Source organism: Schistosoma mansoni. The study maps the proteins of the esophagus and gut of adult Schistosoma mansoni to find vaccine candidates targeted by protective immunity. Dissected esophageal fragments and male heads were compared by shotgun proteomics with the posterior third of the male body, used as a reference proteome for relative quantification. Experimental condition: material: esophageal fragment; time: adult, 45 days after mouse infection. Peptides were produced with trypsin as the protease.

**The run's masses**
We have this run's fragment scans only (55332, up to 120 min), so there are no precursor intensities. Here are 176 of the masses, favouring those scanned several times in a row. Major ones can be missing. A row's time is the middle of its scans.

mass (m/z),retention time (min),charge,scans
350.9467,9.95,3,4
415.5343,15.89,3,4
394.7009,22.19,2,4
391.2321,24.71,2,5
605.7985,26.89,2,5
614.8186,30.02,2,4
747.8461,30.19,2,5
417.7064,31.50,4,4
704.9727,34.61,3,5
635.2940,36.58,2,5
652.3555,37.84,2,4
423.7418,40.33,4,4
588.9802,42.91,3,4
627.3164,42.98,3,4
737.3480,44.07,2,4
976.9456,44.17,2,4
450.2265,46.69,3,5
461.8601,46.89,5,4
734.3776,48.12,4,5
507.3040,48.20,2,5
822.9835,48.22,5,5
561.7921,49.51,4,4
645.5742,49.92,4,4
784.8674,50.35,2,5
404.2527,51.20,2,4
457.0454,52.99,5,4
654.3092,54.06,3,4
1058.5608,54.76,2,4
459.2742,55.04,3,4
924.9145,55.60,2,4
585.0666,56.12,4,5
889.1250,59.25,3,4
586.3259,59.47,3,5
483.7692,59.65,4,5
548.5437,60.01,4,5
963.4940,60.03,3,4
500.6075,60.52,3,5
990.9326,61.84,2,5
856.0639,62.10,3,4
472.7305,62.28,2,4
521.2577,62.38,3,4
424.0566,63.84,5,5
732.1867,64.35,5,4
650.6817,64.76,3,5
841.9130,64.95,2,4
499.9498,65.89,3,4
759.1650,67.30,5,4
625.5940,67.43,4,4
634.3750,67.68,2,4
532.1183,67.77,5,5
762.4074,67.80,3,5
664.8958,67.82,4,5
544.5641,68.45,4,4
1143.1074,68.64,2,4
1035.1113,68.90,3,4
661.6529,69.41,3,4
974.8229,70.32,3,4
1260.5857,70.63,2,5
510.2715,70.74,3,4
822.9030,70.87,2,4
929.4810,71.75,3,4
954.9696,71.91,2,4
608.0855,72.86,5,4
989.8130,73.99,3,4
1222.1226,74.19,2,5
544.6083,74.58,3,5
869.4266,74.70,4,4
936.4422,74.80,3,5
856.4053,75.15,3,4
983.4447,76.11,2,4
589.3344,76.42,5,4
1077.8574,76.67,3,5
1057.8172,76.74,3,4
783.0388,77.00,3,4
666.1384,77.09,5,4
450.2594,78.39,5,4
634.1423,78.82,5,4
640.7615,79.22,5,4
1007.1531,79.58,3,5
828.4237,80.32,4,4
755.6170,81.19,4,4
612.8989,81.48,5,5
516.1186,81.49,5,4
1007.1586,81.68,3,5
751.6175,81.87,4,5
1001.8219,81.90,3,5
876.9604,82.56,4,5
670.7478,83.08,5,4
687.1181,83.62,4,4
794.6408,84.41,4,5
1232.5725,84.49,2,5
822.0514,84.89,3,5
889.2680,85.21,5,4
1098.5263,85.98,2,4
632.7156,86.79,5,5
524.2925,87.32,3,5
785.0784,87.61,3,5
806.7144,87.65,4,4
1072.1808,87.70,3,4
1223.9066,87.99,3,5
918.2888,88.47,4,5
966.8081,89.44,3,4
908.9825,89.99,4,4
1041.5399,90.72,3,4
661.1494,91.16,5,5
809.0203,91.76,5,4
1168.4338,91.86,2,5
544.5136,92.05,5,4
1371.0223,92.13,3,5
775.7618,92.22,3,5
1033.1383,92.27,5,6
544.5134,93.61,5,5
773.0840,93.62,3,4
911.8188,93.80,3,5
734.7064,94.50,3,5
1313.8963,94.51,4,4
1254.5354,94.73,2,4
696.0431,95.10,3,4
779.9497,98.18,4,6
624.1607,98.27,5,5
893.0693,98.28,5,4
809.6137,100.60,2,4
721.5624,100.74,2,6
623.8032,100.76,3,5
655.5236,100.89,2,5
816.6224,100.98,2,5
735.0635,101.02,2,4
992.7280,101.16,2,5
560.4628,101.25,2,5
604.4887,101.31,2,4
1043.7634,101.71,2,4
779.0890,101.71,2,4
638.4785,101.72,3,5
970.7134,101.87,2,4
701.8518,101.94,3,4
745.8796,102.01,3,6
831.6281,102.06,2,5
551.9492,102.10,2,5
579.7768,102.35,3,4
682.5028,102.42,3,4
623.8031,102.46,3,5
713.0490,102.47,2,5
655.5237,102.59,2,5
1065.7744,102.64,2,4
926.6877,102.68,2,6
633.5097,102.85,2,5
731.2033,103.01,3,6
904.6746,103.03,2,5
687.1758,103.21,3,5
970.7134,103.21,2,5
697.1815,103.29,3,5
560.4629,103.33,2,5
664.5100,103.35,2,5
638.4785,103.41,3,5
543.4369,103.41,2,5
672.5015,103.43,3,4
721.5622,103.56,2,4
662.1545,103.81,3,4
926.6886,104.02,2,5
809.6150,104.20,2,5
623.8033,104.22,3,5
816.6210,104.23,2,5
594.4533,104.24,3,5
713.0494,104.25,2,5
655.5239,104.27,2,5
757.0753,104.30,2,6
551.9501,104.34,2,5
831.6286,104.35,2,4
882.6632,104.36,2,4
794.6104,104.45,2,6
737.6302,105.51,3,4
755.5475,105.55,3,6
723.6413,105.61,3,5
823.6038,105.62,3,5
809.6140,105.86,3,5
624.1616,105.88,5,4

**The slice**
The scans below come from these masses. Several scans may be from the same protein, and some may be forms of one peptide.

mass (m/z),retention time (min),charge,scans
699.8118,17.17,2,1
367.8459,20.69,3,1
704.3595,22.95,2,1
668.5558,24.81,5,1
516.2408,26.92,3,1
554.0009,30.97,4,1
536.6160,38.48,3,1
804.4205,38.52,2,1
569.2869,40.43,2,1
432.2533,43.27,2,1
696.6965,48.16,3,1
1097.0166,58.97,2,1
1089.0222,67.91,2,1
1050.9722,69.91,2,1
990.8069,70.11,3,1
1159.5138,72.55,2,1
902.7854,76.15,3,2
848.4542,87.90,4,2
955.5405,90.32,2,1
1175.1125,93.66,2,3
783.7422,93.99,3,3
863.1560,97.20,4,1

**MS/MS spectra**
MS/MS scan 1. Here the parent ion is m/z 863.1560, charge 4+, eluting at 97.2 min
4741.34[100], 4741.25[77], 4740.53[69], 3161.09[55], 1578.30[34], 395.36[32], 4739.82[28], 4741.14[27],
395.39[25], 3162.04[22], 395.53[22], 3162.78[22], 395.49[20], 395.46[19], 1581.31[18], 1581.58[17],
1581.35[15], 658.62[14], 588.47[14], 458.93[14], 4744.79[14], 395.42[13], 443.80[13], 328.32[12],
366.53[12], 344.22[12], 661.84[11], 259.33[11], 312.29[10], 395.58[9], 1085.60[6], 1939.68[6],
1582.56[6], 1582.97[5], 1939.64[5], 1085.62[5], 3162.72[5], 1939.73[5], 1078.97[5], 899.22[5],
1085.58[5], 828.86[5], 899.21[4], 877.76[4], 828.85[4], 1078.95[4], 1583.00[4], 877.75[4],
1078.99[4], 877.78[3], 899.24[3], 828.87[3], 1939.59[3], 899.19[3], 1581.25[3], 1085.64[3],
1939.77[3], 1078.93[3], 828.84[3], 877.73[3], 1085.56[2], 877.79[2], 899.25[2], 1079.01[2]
Interpreted peaks: no ion series assigned
Likeliest peptide: unassigned

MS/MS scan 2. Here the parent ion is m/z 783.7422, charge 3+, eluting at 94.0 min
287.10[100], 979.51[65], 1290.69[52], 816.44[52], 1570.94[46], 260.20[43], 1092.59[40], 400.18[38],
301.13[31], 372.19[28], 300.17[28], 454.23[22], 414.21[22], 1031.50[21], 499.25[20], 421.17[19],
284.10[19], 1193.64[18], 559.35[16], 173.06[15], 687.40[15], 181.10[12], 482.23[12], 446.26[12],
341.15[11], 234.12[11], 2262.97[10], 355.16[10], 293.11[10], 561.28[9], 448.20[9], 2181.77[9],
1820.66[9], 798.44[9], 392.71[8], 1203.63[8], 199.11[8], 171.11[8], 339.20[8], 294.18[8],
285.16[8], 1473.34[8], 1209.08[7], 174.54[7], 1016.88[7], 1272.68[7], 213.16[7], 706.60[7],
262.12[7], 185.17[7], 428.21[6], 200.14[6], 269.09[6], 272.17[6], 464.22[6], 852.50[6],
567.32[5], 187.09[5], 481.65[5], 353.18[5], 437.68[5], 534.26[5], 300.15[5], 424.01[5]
Interpreted peaks: {"260.20": "y2", "446.26": "y4", "559.35": "y5", "687.40": "y6", "816.44": "y7", "979.51": "y8", "1092.59": "y9", "1193.64": "y10", "1290.69": "y11", "173.06": "b2", "287.10": "b3", "400.18": "b4", "499.25": "b5", "798.44": "y7-H2O", "1272.68": "y11-H2O", "269.09": "b3-H2O", "482.23": "b5-NH3", "372.19": "a4", "171.11": "internal PT-CO", "181.10": "internal PT-H2O", "185.17": "internal LV-CO", "199.11": "internal PT", "213.16": "internal LV", "234.12": "internal NF-CO", "262.12": "internal NF", "272.17": "internal LW-CO", "285.16": "internal GNL", "293.11": "internal YE", "300.15": "internal IAD", "300.17": "internal LW", "301.13": "internal WN", "414.21": "internal LWN", "421.17": "internal YEQ", "428.21": "internal QIAD", "448.20": "internal WNF", "534.26": "internal LYEQ", "561.28": "internal LWNF"}
Likeliest peptide: DGNLVLWNFPTLYEQIADLK
Match confidence: 99%

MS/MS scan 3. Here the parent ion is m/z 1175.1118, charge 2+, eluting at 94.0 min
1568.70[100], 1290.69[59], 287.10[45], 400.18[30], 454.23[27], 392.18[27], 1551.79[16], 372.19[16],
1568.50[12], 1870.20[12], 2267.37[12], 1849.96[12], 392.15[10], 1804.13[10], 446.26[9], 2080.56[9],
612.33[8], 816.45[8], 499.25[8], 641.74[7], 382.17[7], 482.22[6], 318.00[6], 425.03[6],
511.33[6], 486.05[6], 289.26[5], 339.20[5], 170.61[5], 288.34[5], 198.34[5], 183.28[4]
Same neutral mass as scan 2, at another charge and at about the same time. The peaks in common include scan 2's b3, b4, b5, y4, y7 and y11.
Interpreted peaks: {"446.26": "y4", "816.45": "y7", "1290.69": "y11", "1551.79": "y13", "287.10": "b3", "400.18": "b4", "499.25": "b5", "612.33": "b6", "382.17": "b4-H2O", "482.22": "b5-NH3", "372.19": "a4"}
Likeliest peptide: DGNLVLWNFPTLYEQIADLK
Match confidence: 90%

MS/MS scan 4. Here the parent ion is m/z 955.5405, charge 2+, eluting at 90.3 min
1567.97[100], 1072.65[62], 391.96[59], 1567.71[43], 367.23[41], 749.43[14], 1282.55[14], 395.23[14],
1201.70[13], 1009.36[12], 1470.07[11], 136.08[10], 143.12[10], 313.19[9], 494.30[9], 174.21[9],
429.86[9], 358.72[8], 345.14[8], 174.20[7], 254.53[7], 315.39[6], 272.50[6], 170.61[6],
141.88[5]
Interpreted peaks: {"749.43": "y6", "1072.65": "y9", "1201.70": "y10", "395.23": "b4", "494.30": "b5", "367.23": "a4", "345.14": "internal SQE"}
Likeliest peptide: (pyro)-QIGIVSQEPILFNISLR
Match confidence: 90%

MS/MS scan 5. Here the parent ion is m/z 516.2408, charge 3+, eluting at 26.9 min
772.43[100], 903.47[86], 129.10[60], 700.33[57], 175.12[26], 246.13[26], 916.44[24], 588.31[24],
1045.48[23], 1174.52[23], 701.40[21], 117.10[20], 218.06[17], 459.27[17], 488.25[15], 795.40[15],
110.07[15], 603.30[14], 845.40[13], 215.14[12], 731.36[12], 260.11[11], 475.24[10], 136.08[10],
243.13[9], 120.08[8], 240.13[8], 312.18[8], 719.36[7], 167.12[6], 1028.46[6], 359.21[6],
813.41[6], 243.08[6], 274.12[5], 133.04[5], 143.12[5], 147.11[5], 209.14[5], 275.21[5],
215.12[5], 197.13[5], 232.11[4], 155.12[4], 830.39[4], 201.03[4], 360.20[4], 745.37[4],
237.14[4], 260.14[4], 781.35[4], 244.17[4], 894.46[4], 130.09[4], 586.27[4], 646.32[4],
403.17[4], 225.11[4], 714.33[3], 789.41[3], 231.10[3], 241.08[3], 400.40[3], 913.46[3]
Interpreted peaks: {"175.12": "y1", "312.18": "y2", "475.24": "y3", "603.30": "y4", "731.36": "y5", "845.40": "y6", "916.44": "y7", "1045.48": "y8", "1174.52": "y9", "260.11": "b2", "586.27": "y4-NH3", "714.33": "y5-NH3", "1028.46": "y8-NH3", "232.11": "a2", "403.17": "internal C(cam)IE", "110.07": "imm H", "133.04": "imm C(cam)", "136.08": "imm Y"}
Likeliest peptide: VC(cam)IEEANQQYHR
Match confidence: 99%

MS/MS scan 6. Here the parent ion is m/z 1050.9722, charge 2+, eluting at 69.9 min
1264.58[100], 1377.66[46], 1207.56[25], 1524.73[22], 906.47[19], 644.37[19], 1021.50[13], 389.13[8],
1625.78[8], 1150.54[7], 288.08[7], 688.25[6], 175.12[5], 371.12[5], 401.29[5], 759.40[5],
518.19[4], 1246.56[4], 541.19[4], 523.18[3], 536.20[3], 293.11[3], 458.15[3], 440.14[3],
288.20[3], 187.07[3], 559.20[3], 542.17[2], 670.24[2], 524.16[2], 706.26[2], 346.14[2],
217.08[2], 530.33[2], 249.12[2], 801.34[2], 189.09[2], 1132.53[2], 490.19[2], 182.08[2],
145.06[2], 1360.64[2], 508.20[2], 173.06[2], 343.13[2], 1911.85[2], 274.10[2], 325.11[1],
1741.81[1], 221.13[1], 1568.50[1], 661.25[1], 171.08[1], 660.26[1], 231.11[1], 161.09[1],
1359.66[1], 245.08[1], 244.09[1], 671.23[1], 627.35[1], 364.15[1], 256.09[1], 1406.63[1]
Interpreted peaks: no ion series assigned
Likeliest peptide: no peptide assigned

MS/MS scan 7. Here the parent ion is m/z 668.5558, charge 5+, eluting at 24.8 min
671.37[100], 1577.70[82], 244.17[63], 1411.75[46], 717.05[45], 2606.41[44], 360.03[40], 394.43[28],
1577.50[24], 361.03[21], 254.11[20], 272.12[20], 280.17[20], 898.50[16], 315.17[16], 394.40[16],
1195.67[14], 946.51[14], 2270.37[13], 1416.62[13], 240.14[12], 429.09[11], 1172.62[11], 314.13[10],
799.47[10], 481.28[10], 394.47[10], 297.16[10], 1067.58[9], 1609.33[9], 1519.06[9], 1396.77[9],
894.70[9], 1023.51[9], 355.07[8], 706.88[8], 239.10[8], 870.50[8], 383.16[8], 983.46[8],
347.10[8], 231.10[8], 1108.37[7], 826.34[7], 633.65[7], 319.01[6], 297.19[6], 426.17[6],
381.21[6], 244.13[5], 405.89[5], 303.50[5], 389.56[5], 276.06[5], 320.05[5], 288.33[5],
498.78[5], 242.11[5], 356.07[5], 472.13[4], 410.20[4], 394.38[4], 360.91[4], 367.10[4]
Interpreted peaks: {"244.17": "y2", "671.37": "y7", "799.47": "y8", "870.50": "y9", "1172.62": "y12", "1411.75": "y15", "946.51": "y20 2+", "2606.41": "y27", "315.17": "b4", "1067.58": "y11-H2O", "1195.67": "y25-H2O 2+", "297.16": "b4-H2O", "240.14": "internal PAA", "244.13": "internal AAT", "297.19": "internal PAK", "481.28": "internal PSPAK"}
Likeliest peptide: AAATSTTEPTVTTSKPSPAKPAASNTAKPAASTPK
Match confidence: 90%

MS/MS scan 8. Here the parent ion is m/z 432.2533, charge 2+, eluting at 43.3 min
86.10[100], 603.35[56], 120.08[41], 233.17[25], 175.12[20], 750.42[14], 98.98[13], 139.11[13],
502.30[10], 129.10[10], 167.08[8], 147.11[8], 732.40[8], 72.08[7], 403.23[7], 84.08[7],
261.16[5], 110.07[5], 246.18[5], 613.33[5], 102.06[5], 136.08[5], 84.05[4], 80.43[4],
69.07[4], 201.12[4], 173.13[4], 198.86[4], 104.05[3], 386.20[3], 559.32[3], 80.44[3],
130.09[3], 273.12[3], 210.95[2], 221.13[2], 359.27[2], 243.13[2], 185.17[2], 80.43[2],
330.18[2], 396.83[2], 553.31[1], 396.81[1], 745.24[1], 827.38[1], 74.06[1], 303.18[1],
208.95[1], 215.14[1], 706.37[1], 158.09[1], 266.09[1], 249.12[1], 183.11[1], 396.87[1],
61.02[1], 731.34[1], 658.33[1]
Interpreted peaks: {"175.12": "y1", "403.23": "y3", "502.30": "y4", "603.35": "y5", "750.42": "y6", "261.16": "b2", "158.09": "y1-NH3", "273.12": "y2-NH3", "386.20": "y3-NH3", "732.40": "y6-H2O", "233.17": "a2", "173.13": "internal TV-CO", "183.11": "internal TV-H2O", "201.12": "internal TV", "221.13": "internal FT-CO", "249.12": "internal FT", "72.08": "imm V", "74.06": "imm T", "86.10": "imm L/I", "120.08": "imm F"}
Likeliest peptide: IFTVIDR
Match confidence: 99%

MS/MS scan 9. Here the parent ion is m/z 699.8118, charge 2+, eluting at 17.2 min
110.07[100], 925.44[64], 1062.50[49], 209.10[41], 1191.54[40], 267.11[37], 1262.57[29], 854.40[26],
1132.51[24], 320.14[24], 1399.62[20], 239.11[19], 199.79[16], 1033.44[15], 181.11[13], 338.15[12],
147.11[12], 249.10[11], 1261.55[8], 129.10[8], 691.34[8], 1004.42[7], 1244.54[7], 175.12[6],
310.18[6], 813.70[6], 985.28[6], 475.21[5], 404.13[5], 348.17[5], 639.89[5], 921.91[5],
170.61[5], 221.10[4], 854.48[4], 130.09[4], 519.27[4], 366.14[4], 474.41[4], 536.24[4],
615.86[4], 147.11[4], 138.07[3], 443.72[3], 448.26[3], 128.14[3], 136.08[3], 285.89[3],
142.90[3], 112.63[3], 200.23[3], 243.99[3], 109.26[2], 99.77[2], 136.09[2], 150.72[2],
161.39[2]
Interpreted peaks: {"175.12": "y1", "1261.55": "y11", "209.10": "b2", "338.15": "b3", "348.17": "y6-H2O 2+", "1244.54": "y11-NH3", "320.14": "b3-H2O", "181.11": "a2", "110.07": "imm H"}
Likeliest peptide: HAEFSNTGHQDR
Match confidence: 90%

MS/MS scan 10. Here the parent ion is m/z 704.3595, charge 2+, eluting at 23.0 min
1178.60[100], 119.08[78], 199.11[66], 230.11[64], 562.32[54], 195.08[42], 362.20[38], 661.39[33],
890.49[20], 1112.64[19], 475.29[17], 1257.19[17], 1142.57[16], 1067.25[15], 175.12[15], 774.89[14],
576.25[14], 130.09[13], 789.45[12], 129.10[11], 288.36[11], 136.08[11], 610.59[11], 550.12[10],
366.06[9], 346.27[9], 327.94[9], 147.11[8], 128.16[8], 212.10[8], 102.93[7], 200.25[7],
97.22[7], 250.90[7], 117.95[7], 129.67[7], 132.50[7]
Interpreted peaks: {"147.11": "y1", "362.20": "y3", "475.29": "y4", "562.32": "y5", "661.39": "y6", "789.45": "y7", "890.49": "y8", "1178.60": "y11", "230.11": "b2", "129.10": "y1-H2O", "130.09": "y1-NH3", "212.10": "b2-H2O"}
Likeliest peptide: TQSSNTQVSLSQK
Match confidence: 99%

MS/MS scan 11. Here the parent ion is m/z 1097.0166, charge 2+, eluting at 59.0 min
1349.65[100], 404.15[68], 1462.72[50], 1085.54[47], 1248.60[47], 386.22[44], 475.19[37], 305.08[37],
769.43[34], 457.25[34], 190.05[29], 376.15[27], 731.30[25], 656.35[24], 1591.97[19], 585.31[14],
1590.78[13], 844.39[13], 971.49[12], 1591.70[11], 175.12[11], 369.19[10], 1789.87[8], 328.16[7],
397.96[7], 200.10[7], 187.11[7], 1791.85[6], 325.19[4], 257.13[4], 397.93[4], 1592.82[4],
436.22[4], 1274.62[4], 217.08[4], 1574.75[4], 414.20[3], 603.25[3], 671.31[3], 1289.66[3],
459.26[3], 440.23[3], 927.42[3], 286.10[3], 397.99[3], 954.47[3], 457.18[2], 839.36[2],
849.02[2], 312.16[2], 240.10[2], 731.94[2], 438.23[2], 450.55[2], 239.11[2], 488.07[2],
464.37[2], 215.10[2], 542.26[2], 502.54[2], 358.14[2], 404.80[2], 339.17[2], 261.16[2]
Interpreted peaks: {"175.12": "y1", "386.22": "y3", "457.25": "y4", "585.31": "y5", "656.35": "y6", "769.43": "y7", "971.49": "y9", "1085.54": "y10", "1248.60": "y11", "1349.65": "y12", "1462.72": "y13", "1590.78": "y14", "1789.87": "y16", "190.05": "b1", "305.08": "b2", "404.15": "b3", "475.19": "b4", "603.25": "b5", "731.30": "b6", "844.39": "b7", "369.19": "y3-NH3", "954.47": "y9-NH3", "457.18": "b4-H2O", "927.42": "b8-H2O", "1591.70": "b14-NH3", "376.15": "a3", "187.11": "internal DV-CO", "200.10": "internal AQ", "215.10": "internal DV", "257.13": "internal QQ", "328.16": "internal AQQ", "414.20": "internal DVAQ"}
Likeliest peptide: (ac)-M(ox)DVAQQITYNSDLAQAPNR
Match confidence: 99%

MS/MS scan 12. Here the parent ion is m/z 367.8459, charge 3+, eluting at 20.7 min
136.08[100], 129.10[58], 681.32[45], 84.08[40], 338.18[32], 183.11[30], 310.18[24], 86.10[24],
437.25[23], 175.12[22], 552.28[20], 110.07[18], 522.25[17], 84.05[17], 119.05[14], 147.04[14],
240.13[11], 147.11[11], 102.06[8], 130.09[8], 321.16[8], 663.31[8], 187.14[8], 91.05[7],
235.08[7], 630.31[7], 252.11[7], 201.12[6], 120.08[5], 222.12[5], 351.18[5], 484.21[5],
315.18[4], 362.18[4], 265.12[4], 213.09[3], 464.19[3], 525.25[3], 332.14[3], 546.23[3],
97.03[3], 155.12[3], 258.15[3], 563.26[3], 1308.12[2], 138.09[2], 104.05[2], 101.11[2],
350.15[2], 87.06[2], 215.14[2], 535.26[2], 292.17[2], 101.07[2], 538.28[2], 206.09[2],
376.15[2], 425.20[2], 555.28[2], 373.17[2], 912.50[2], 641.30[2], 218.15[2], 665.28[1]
Interpreted peaks: {"175.12": "y1", "338.18": "y2", "437.25": "y3", "552.28": "y4", "681.32": "y5", "665.28": "b5", "321.16": "y2-NH3", "663.31": "y5-H2O", "265.12": "a2", "373.17": "internal KED", "84.05": "imm E-H2O", "84.08": "imm K-NH3", "101.11": "imm K", "102.06": "imm E", "136.08": "imm Y"}
Likeliest peptide: YEKEDVYR
Match confidence: 99%

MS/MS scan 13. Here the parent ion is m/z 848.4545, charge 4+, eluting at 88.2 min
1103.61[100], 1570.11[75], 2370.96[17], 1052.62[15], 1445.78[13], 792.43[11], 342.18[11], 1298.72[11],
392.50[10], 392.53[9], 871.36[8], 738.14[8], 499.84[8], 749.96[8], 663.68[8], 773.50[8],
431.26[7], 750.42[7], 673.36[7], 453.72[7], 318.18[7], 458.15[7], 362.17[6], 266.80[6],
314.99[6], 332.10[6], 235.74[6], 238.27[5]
Interpreted peaks: no ion series assigned
Likeliest peptide: unassigned

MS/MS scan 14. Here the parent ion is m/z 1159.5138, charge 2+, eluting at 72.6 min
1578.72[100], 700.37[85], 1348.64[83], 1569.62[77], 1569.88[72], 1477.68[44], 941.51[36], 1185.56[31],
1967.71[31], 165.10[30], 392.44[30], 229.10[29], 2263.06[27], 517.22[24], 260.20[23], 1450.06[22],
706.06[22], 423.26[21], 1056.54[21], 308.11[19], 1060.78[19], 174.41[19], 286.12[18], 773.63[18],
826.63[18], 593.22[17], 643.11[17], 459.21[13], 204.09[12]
Interpreted peaks: {"260.20": "y2", "423.26": "y3", "700.37": "y5", "941.51": "y8", "1056.54": "y9", "1185.56": "y10", "1348.64": "y11", "1477.68": "y12", "1578.72": "y13", "308.11": "b2", "593.22": "b5", "229.10": "internal PM", "286.12": "internal GPM"}
Likeliest peptide: FC(cam)GPMFTEYEDAAVNYYIK
Match confidence: 99%

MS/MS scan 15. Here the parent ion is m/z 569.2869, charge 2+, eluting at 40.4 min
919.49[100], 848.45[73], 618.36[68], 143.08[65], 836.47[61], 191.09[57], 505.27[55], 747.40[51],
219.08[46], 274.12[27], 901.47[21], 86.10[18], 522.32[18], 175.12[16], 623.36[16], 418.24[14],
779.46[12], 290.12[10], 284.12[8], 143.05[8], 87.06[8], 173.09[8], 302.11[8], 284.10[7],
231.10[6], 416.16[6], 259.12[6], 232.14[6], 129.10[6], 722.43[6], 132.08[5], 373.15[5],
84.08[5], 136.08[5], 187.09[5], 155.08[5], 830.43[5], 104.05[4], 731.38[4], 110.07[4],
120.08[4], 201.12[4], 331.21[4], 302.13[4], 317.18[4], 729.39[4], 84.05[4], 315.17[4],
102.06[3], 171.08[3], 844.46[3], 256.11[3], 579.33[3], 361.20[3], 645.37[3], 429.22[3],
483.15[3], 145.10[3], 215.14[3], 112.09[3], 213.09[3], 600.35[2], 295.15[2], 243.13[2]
Interpreted peaks: {"175.12": "y1", "232.14": "y2", "331.21": "y3", "418.24": "y4", "505.27": "y5", "618.36": "y6", "747.40": "y7", "848.45": "y8", "919.49": "y9", "219.08": "b2", "290.12": "b3", "600.35": "y6-H2O", "729.39": "y7-H2O", "830.43": "y8-H2O", "901.47": "y9-H2O", "373.15": "b4-H2O", "191.09": "a2", "145.10": "internal AT-CO", "155.08": "internal AT-H2O", "173.09": "internal AT", "201.12": "internal LS", "213.09": "internal TE-H2O", "215.14": "internal EL-CO", "231.10": "internal TE", "243.13": "internal EL", "284.12": "internal ATE-H2O", "302.13": "internal ATE", "84.05": "imm E-H2O", "86.10": "imm L/I", "102.06": "imm E", "104.05": "imm M", "112.09": "imm R-NH3"}
Likeliest peptide: SMATELSSVGR
Match confidence: 90%
Probable second peptide in the scan: DWGGVTPLHR, charge 2, m/z 569.30; its peaks: b2 302.11, b4 416.16, y4 522.32, y5 623.36, y6 722.43, y7 779.46, y8 836.47

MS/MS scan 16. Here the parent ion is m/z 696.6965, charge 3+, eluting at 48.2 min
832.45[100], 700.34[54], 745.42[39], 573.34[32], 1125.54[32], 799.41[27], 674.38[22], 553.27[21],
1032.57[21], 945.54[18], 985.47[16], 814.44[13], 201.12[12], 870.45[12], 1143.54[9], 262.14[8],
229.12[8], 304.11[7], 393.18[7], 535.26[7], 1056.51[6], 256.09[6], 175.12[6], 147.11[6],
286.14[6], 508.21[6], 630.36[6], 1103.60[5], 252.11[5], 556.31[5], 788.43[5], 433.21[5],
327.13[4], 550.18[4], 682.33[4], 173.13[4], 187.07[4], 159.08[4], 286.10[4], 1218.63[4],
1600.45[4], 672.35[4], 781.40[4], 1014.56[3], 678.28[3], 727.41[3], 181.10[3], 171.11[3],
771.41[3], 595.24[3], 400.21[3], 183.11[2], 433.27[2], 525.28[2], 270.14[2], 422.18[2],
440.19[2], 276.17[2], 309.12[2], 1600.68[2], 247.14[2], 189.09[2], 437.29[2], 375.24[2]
Interpreted peaks: {"175.12": "y1", "276.17": "y2", "375.24": "y3", "573.34": "y5", "674.38": "y6", "745.42": "y7", "832.45": "y8", "945.54": "y9", "1032.57": "y10", "1103.60": "y11", "1218.63": "y12", "252.11": "b2", "440.19": "b4", "553.27": "b5", "700.34": "b6", "799.41": "b7", "400.21": "b7 2+", "870.45": "b8", "985.47": "b9", "1056.51": "b10", "1143.54": "b11", "556.31": "y5-NH3", "727.41": "y7-H2O", "814.44": "y8-H2O", "1014.56": "y10-H2O", "422.18": "b4-H2O", "535.26": "b5-H2O", "682.33": "b6-H2O", "781.40": "b7-H2O", "1125.54": "b11-H2O", "525.28": "a5", "672.35": "a6", "771.41": "a7", "159.08": "internal AS", "171.11": "internal VA", "173.13": "internal SI-CO", "183.11": "internal SI-H2O", "187.07": "internal AD", "189.09": "internal ST", "201.12": "internal SI", "247.14": "internal FV", "270.14": "internal ATP", "286.14": "internal VAD", "433.21": "internal FVAD"}
Likeliest peptide: HNSTIFVADASISATPTVTR
Match confidence: 99%

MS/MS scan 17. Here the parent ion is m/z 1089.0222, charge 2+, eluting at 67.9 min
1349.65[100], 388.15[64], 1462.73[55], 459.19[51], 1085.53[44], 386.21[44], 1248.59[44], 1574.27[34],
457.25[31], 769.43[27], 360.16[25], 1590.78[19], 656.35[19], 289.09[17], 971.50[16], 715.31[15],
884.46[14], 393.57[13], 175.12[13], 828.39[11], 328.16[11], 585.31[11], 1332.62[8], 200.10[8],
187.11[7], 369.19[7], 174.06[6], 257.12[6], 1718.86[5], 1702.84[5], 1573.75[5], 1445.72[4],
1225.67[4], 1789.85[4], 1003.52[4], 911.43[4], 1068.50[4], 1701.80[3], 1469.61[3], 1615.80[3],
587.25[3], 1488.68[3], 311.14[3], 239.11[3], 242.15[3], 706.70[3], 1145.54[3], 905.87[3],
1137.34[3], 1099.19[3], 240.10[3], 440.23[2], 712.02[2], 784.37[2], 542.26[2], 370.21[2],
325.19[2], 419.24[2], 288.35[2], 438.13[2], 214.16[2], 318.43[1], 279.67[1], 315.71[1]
Compared with scan 11, this peptide measures about 15.99 Da lighter. Shared peaks include that scan's y6, y7, y9, y10, y11, y12, y13 and y14. Moved by the same mass: scan 11's b1 to 174.06, b2 to 289.09, b3 to 388.15, b4 to 459.19, b5 to 587.25.
Interpreted peaks: {"175.12": "y1", "386.21": "y3", "457.25": "y4", "585.31": "y5", "656.35": "y6", "769.43": "y7", "884.46": "y8", "971.50": "y9", "1085.53": "y10", "1248.59": "y11", "1349.65": "y12", "1462.73": "y13", "1590.78": "y14", "1718.86": "y15", "174.06": "b1", "289.09": "b2", "388.15": "b3", "459.19": "b4", "587.25": "b5", "715.31": "b6", "828.39": "b7", "369.19": "y3-NH3", "440.23": "y4-NH3", "1068.50": "y10-NH3", "1332.62": "y12-NH3", "1573.75": "y14-NH3", "911.43": "b8-H2O", "360.16": "a3", "200.10": "internal AQ", "214.16": "internal QI-CO", "242.15": "internal QI", "257.12": "internal QQ", "328.16": "internal AQQ", "370.21": "internal QQI"}
Likeliest peptide: (ac)-MDVAQQITYNSDLAQAPNR
Match confidence: 99%

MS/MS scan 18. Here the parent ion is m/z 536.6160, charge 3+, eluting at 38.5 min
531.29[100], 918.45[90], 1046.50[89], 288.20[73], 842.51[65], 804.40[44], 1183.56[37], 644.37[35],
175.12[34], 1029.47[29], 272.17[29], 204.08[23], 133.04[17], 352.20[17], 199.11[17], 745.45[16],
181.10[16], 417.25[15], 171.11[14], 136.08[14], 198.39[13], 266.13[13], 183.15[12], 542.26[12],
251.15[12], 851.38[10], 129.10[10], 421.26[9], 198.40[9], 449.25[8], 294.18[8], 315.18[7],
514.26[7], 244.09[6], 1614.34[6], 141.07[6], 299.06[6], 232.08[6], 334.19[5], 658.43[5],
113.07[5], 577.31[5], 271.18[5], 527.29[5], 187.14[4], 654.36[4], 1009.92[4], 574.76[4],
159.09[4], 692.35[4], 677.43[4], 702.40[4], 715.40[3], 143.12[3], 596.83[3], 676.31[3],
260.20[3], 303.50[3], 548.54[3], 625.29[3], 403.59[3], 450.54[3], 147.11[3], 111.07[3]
Interpreted peaks: {"175.12": "y1", "288.20": "y2", "417.25": "y3", "531.29": "y4", "644.37": "y5", "804.40": "y6", "918.45": "y7", "1046.50": "y8", "1183.56": "y9", "271.18": "y2-NH3", "514.26": "y4-NH3", "1029.47": "y8-NH3", "294.18": "b3-H2O", "183.15": "a2", "171.11": "internal PT-CO", "181.10": "internal PT-H2O", "199.11": "internal PT", "244.09": "internal NE", "251.15": "internal IH", "266.13": "internal HQ", "334.19": "internal TIH-H2O", "352.20": "internal TIH", "449.25": "internal PTIH", "577.31": "internal PTIHQ", "133.04": "imm C(cam)"}
Likeliest peptide: LPTIHQNC(cam)INEIR
Match confidence: 99%

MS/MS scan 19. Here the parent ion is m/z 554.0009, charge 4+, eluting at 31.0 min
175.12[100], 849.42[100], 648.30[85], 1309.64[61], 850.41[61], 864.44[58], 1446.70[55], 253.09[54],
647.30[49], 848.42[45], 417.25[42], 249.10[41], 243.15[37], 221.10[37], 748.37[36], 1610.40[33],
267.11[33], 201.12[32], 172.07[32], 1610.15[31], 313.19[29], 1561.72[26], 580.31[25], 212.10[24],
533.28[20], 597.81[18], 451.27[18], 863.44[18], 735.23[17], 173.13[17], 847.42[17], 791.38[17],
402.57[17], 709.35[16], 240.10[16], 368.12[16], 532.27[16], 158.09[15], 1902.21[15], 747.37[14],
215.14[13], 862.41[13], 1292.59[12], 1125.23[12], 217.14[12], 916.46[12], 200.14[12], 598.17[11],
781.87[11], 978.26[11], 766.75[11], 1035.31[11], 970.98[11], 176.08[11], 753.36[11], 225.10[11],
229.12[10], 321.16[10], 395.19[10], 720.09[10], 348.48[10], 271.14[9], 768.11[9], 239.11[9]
Interpreted peaks: {"175.12": "y1", "451.27": "y3", "580.31": "y4", "709.35": "y5", "597.81": "y9 2+", "1309.64": "y10", "1446.70": "y11", "1561.72": "y12", "172.07": "b3", "271.14": "b4", "158.09": "y1-NH3", "321.16": "y2-NH3", "243.15": "a4", "368.12": "internal HDD"}
Likeliest peptide: GGGVEHDDHDDITREELYR
Match confidence: 99%

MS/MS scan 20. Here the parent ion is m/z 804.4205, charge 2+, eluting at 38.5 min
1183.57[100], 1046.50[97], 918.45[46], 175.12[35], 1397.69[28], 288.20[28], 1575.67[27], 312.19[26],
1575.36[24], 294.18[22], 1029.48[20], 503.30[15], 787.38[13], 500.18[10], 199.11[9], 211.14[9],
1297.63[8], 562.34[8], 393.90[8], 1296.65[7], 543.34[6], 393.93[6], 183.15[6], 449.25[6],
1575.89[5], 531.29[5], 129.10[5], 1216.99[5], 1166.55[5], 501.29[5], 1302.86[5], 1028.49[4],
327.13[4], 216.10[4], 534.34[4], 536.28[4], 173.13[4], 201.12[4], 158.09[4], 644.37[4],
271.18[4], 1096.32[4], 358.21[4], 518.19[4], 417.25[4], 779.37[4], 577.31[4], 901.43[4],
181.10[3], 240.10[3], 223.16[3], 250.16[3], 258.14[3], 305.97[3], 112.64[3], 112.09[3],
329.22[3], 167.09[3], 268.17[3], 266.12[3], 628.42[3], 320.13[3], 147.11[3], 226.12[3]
Same neutral mass as scan 18, in a different charge state and at about the same time. Shared peaks include that scan's y1, y2, y3, y4, y5, y7, y8 and y9.
Interpreted peaks: {"175.12": "y1", "288.20": "y2", "417.25": "y3", "531.29": "y4", "644.37": "y5", "918.45": "y7", "1046.50": "y8", "1183.57": "y9", "1296.65": "y10", "1397.69": "y11", "211.14": "b2", "312.19": "b3", "562.34": "b5", "158.09": "y1-NH3", "271.18": "y2-NH3", "787.38": "y6-NH3", "901.43": "y7-NH3", "1028.49": "y8-H2O", "1029.48": "y8-NH3", "294.18": "b3-H2O", "183.15": "a2", "534.34": "a5", "181.10": "internal PT-H2O", "199.11": "internal PT", "266.12": "internal HQ", "449.25": "internal PTIH", "577.31": "internal PTIHQ", "112.09": "imm R-NH3"}
Likeliest peptide: LPTIHQNC(cam)INEIR
Match confidence: 99%

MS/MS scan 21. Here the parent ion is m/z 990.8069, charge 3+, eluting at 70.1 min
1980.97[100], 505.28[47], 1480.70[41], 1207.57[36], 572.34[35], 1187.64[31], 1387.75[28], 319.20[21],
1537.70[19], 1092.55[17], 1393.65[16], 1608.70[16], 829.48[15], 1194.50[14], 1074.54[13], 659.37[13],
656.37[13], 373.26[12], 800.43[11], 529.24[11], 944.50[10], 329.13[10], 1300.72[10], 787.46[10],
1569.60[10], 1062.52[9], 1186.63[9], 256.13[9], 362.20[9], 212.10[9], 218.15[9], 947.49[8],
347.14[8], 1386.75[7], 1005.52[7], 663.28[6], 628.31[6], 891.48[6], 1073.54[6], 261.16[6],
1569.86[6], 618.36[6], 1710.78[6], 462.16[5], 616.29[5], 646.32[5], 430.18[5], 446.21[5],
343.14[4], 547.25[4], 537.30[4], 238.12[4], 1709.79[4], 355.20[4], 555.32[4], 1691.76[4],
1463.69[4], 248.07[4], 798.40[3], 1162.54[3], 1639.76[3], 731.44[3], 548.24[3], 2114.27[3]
Interpreted peaks: {"218.15": "y2", "319.20": "y3", "505.28": "y4", "618.36": "y5", "731.44": "y6", "891.48": "y7", "1005.52": "y8", "1092.55": "y9", "1207.57": "y10", "1393.65": "y11", "1480.70": "y12", "1537.70": "y13", "1709.79": "y15", "347.14": "b3", "446.21": "b4", "547.25": "b5", "646.32": "b6", "1162.54": "b12", "1074.54": "y9-H2O", "329.13": "b3-H2O", "529.24": "b5-H2O", "628.31": "b6-H2O", "1710.78": "y15 isotope"}
Likeliest peptide: VSC(cam)VTVSDSGIGVATGSWDSNC(cam)LIWTAK
Match confidence: 99%

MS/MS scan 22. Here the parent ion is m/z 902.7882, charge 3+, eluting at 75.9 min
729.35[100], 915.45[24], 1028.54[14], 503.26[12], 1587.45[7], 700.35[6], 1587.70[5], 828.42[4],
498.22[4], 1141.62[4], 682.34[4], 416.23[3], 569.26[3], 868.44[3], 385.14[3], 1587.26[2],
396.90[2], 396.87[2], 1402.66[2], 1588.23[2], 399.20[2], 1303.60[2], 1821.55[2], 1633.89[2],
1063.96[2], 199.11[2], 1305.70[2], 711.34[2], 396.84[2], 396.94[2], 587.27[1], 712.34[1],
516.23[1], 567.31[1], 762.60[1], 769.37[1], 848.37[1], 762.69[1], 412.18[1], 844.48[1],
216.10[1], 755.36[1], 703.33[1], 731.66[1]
Interpreted peaks: {"416.23": "y4", "503.26": "y5", "729.35": "y7", "828.42": "y8", "915.45": "y9", "1028.54": "y10", "1141.62": "y11", "516.23": "b5", "587.27": "b6", "700.35": "b7", "1303.60": "b13", "1402.66": "b14", "399.20": "y4-NH3", "711.34": "y7-H2O", "385.14": "b4-H2O", "498.22": "b5-H2O", "569.26": "b6-H2O", "682.34": "b7-H2O", "769.37": "b8-H2O", "868.44": "b9-H2O", "216.10": "internal NT"}
Likeliest peptide: DGTELALSVNTSDVYLLSVPESPSGR
Match confidence: 90%

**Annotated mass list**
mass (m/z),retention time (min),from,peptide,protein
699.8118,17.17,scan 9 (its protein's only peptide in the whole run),HAEFSNTGHQDR,LisH domain-containing protein (A0A3Q0KLJ8) (rests on one peptide)
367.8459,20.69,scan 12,YEKEDVYR,NADH dehydrogenase [ubiquinone] 1 beta subcomplex subunit 10 (G4VK46)
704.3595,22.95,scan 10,TQSSNTQVSLSQK,Smdr2 (A0A3Q0KG70)
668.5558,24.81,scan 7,AAATSTTEPTVTTSKPSPAKPAASNTAKPAASTPK,MEG-14 isoform 6 (A0A1C9A1I5)
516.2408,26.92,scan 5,VC(cam)IEEANQQYHR,NADH dehydrogenase [ubiquinone] 1 beta subcomplex subunit 10 (G4VK46)
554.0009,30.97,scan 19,GGGVEHDDHDDITREELYR,NADH dehydrogenase [ubiquinone] 1 beta subcomplex subunit 10 (G4VK46)
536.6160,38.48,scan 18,LPTIHQNC(cam)INEIR,Actin-related protein 2/3 complex subunit (A0A5K4F1Q8)
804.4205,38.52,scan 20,LPTIHQNC(cam)INEIR,Actin-related protein 2/3 complex subunit (A0A5K4F1Q8)
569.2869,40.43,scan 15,SMATELSSVGR,Actin-related protein 2/3 complex subunit (A0A5K4F1Q8)
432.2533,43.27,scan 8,IFTVIDR,Smdr2 (A0A3Q0KG70)
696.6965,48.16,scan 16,HNSTIFVADASISATPTVTR,Actin-related protein 2/3 complex subunit (A0A5K4F1Q8)
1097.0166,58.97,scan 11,(ac)-M(ox)DVAQQITYNSDLAQAPNR,"Putative guanine nucleotide-binding protein beta 1, 4 (G protein beta1, 4) (G4VTR5)"
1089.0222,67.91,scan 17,(ac)-MDVAQQITYNSDLAQAPNR,"Putative guanine nucleotide-binding protein beta 1, 4 (G protein beta1, 4) (G4VTR5)"
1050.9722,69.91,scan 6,unassigned,-
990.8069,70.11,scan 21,VSC(cam)VTVSDSGIGVATGSWDSNC(cam)LIWTAK,"Putative guanine nucleotide-binding protein beta 1, 4 (G protein beta1, 4) (G4VTR5)"
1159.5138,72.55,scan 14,FC(cam)GPMFTEYEDAAVNYYIK,NADH dehydrogenase [ubiquinone] 1 beta subcomplex subunit 10 (G4VK46)
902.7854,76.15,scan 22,DGTELALSVNTSDVYLLSVPESPSGR,Actin-related protein 2/3 complex subunit (A0A5K4F1Q8)
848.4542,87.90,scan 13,unassigned,-
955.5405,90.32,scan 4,(pyro)-QIGIVSQEPILFNISLR,Smdr2 (A0A3Q0KG70)
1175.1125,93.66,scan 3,DGNLVLWNFPTLYEQIADLK,Actin-related protein 2/3 complex subunit (A0A5K4F1Q8)
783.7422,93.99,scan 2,DGNLVLWNFPTLYEQIADLK,Actin-related protein 2/3 complex subunit (A0A5K4F1Q8)
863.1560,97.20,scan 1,unassigned,-

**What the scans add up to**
- Scans 2, 3, 15, 16, 18, 20 and 22: 5 peptides of Actin-related protein 2/3 complex subunit (A0A5K4F1Q8). These scans cover residues 20-45, 225-244, 322-334 and 341-371 of its 373 residues.
- Scans 4, 8 and 10: 3 peptides of Smdr2 (A0A3Q0KG70). These scans cover residues 4-16, 983-989 and 1090-1106 of its 1255 residues.
- Scans 5, 12, 14 and 19: 4 peptides of NADH dehydrogenase [ubiquinone] 1 beta subcomplex subunit 10 (G4VK46). These scans cover residues 2-20, 79-90 and 115-141 of its 213 residues.
- Scans 11, 17 and 21: 2 peptides of Putative guanine nucleotide-binding protein beta 1, 4 (G protein beta1, 4) (G4VTR5). These scans cover residues 1-19 and 349-376 of its 376 residues.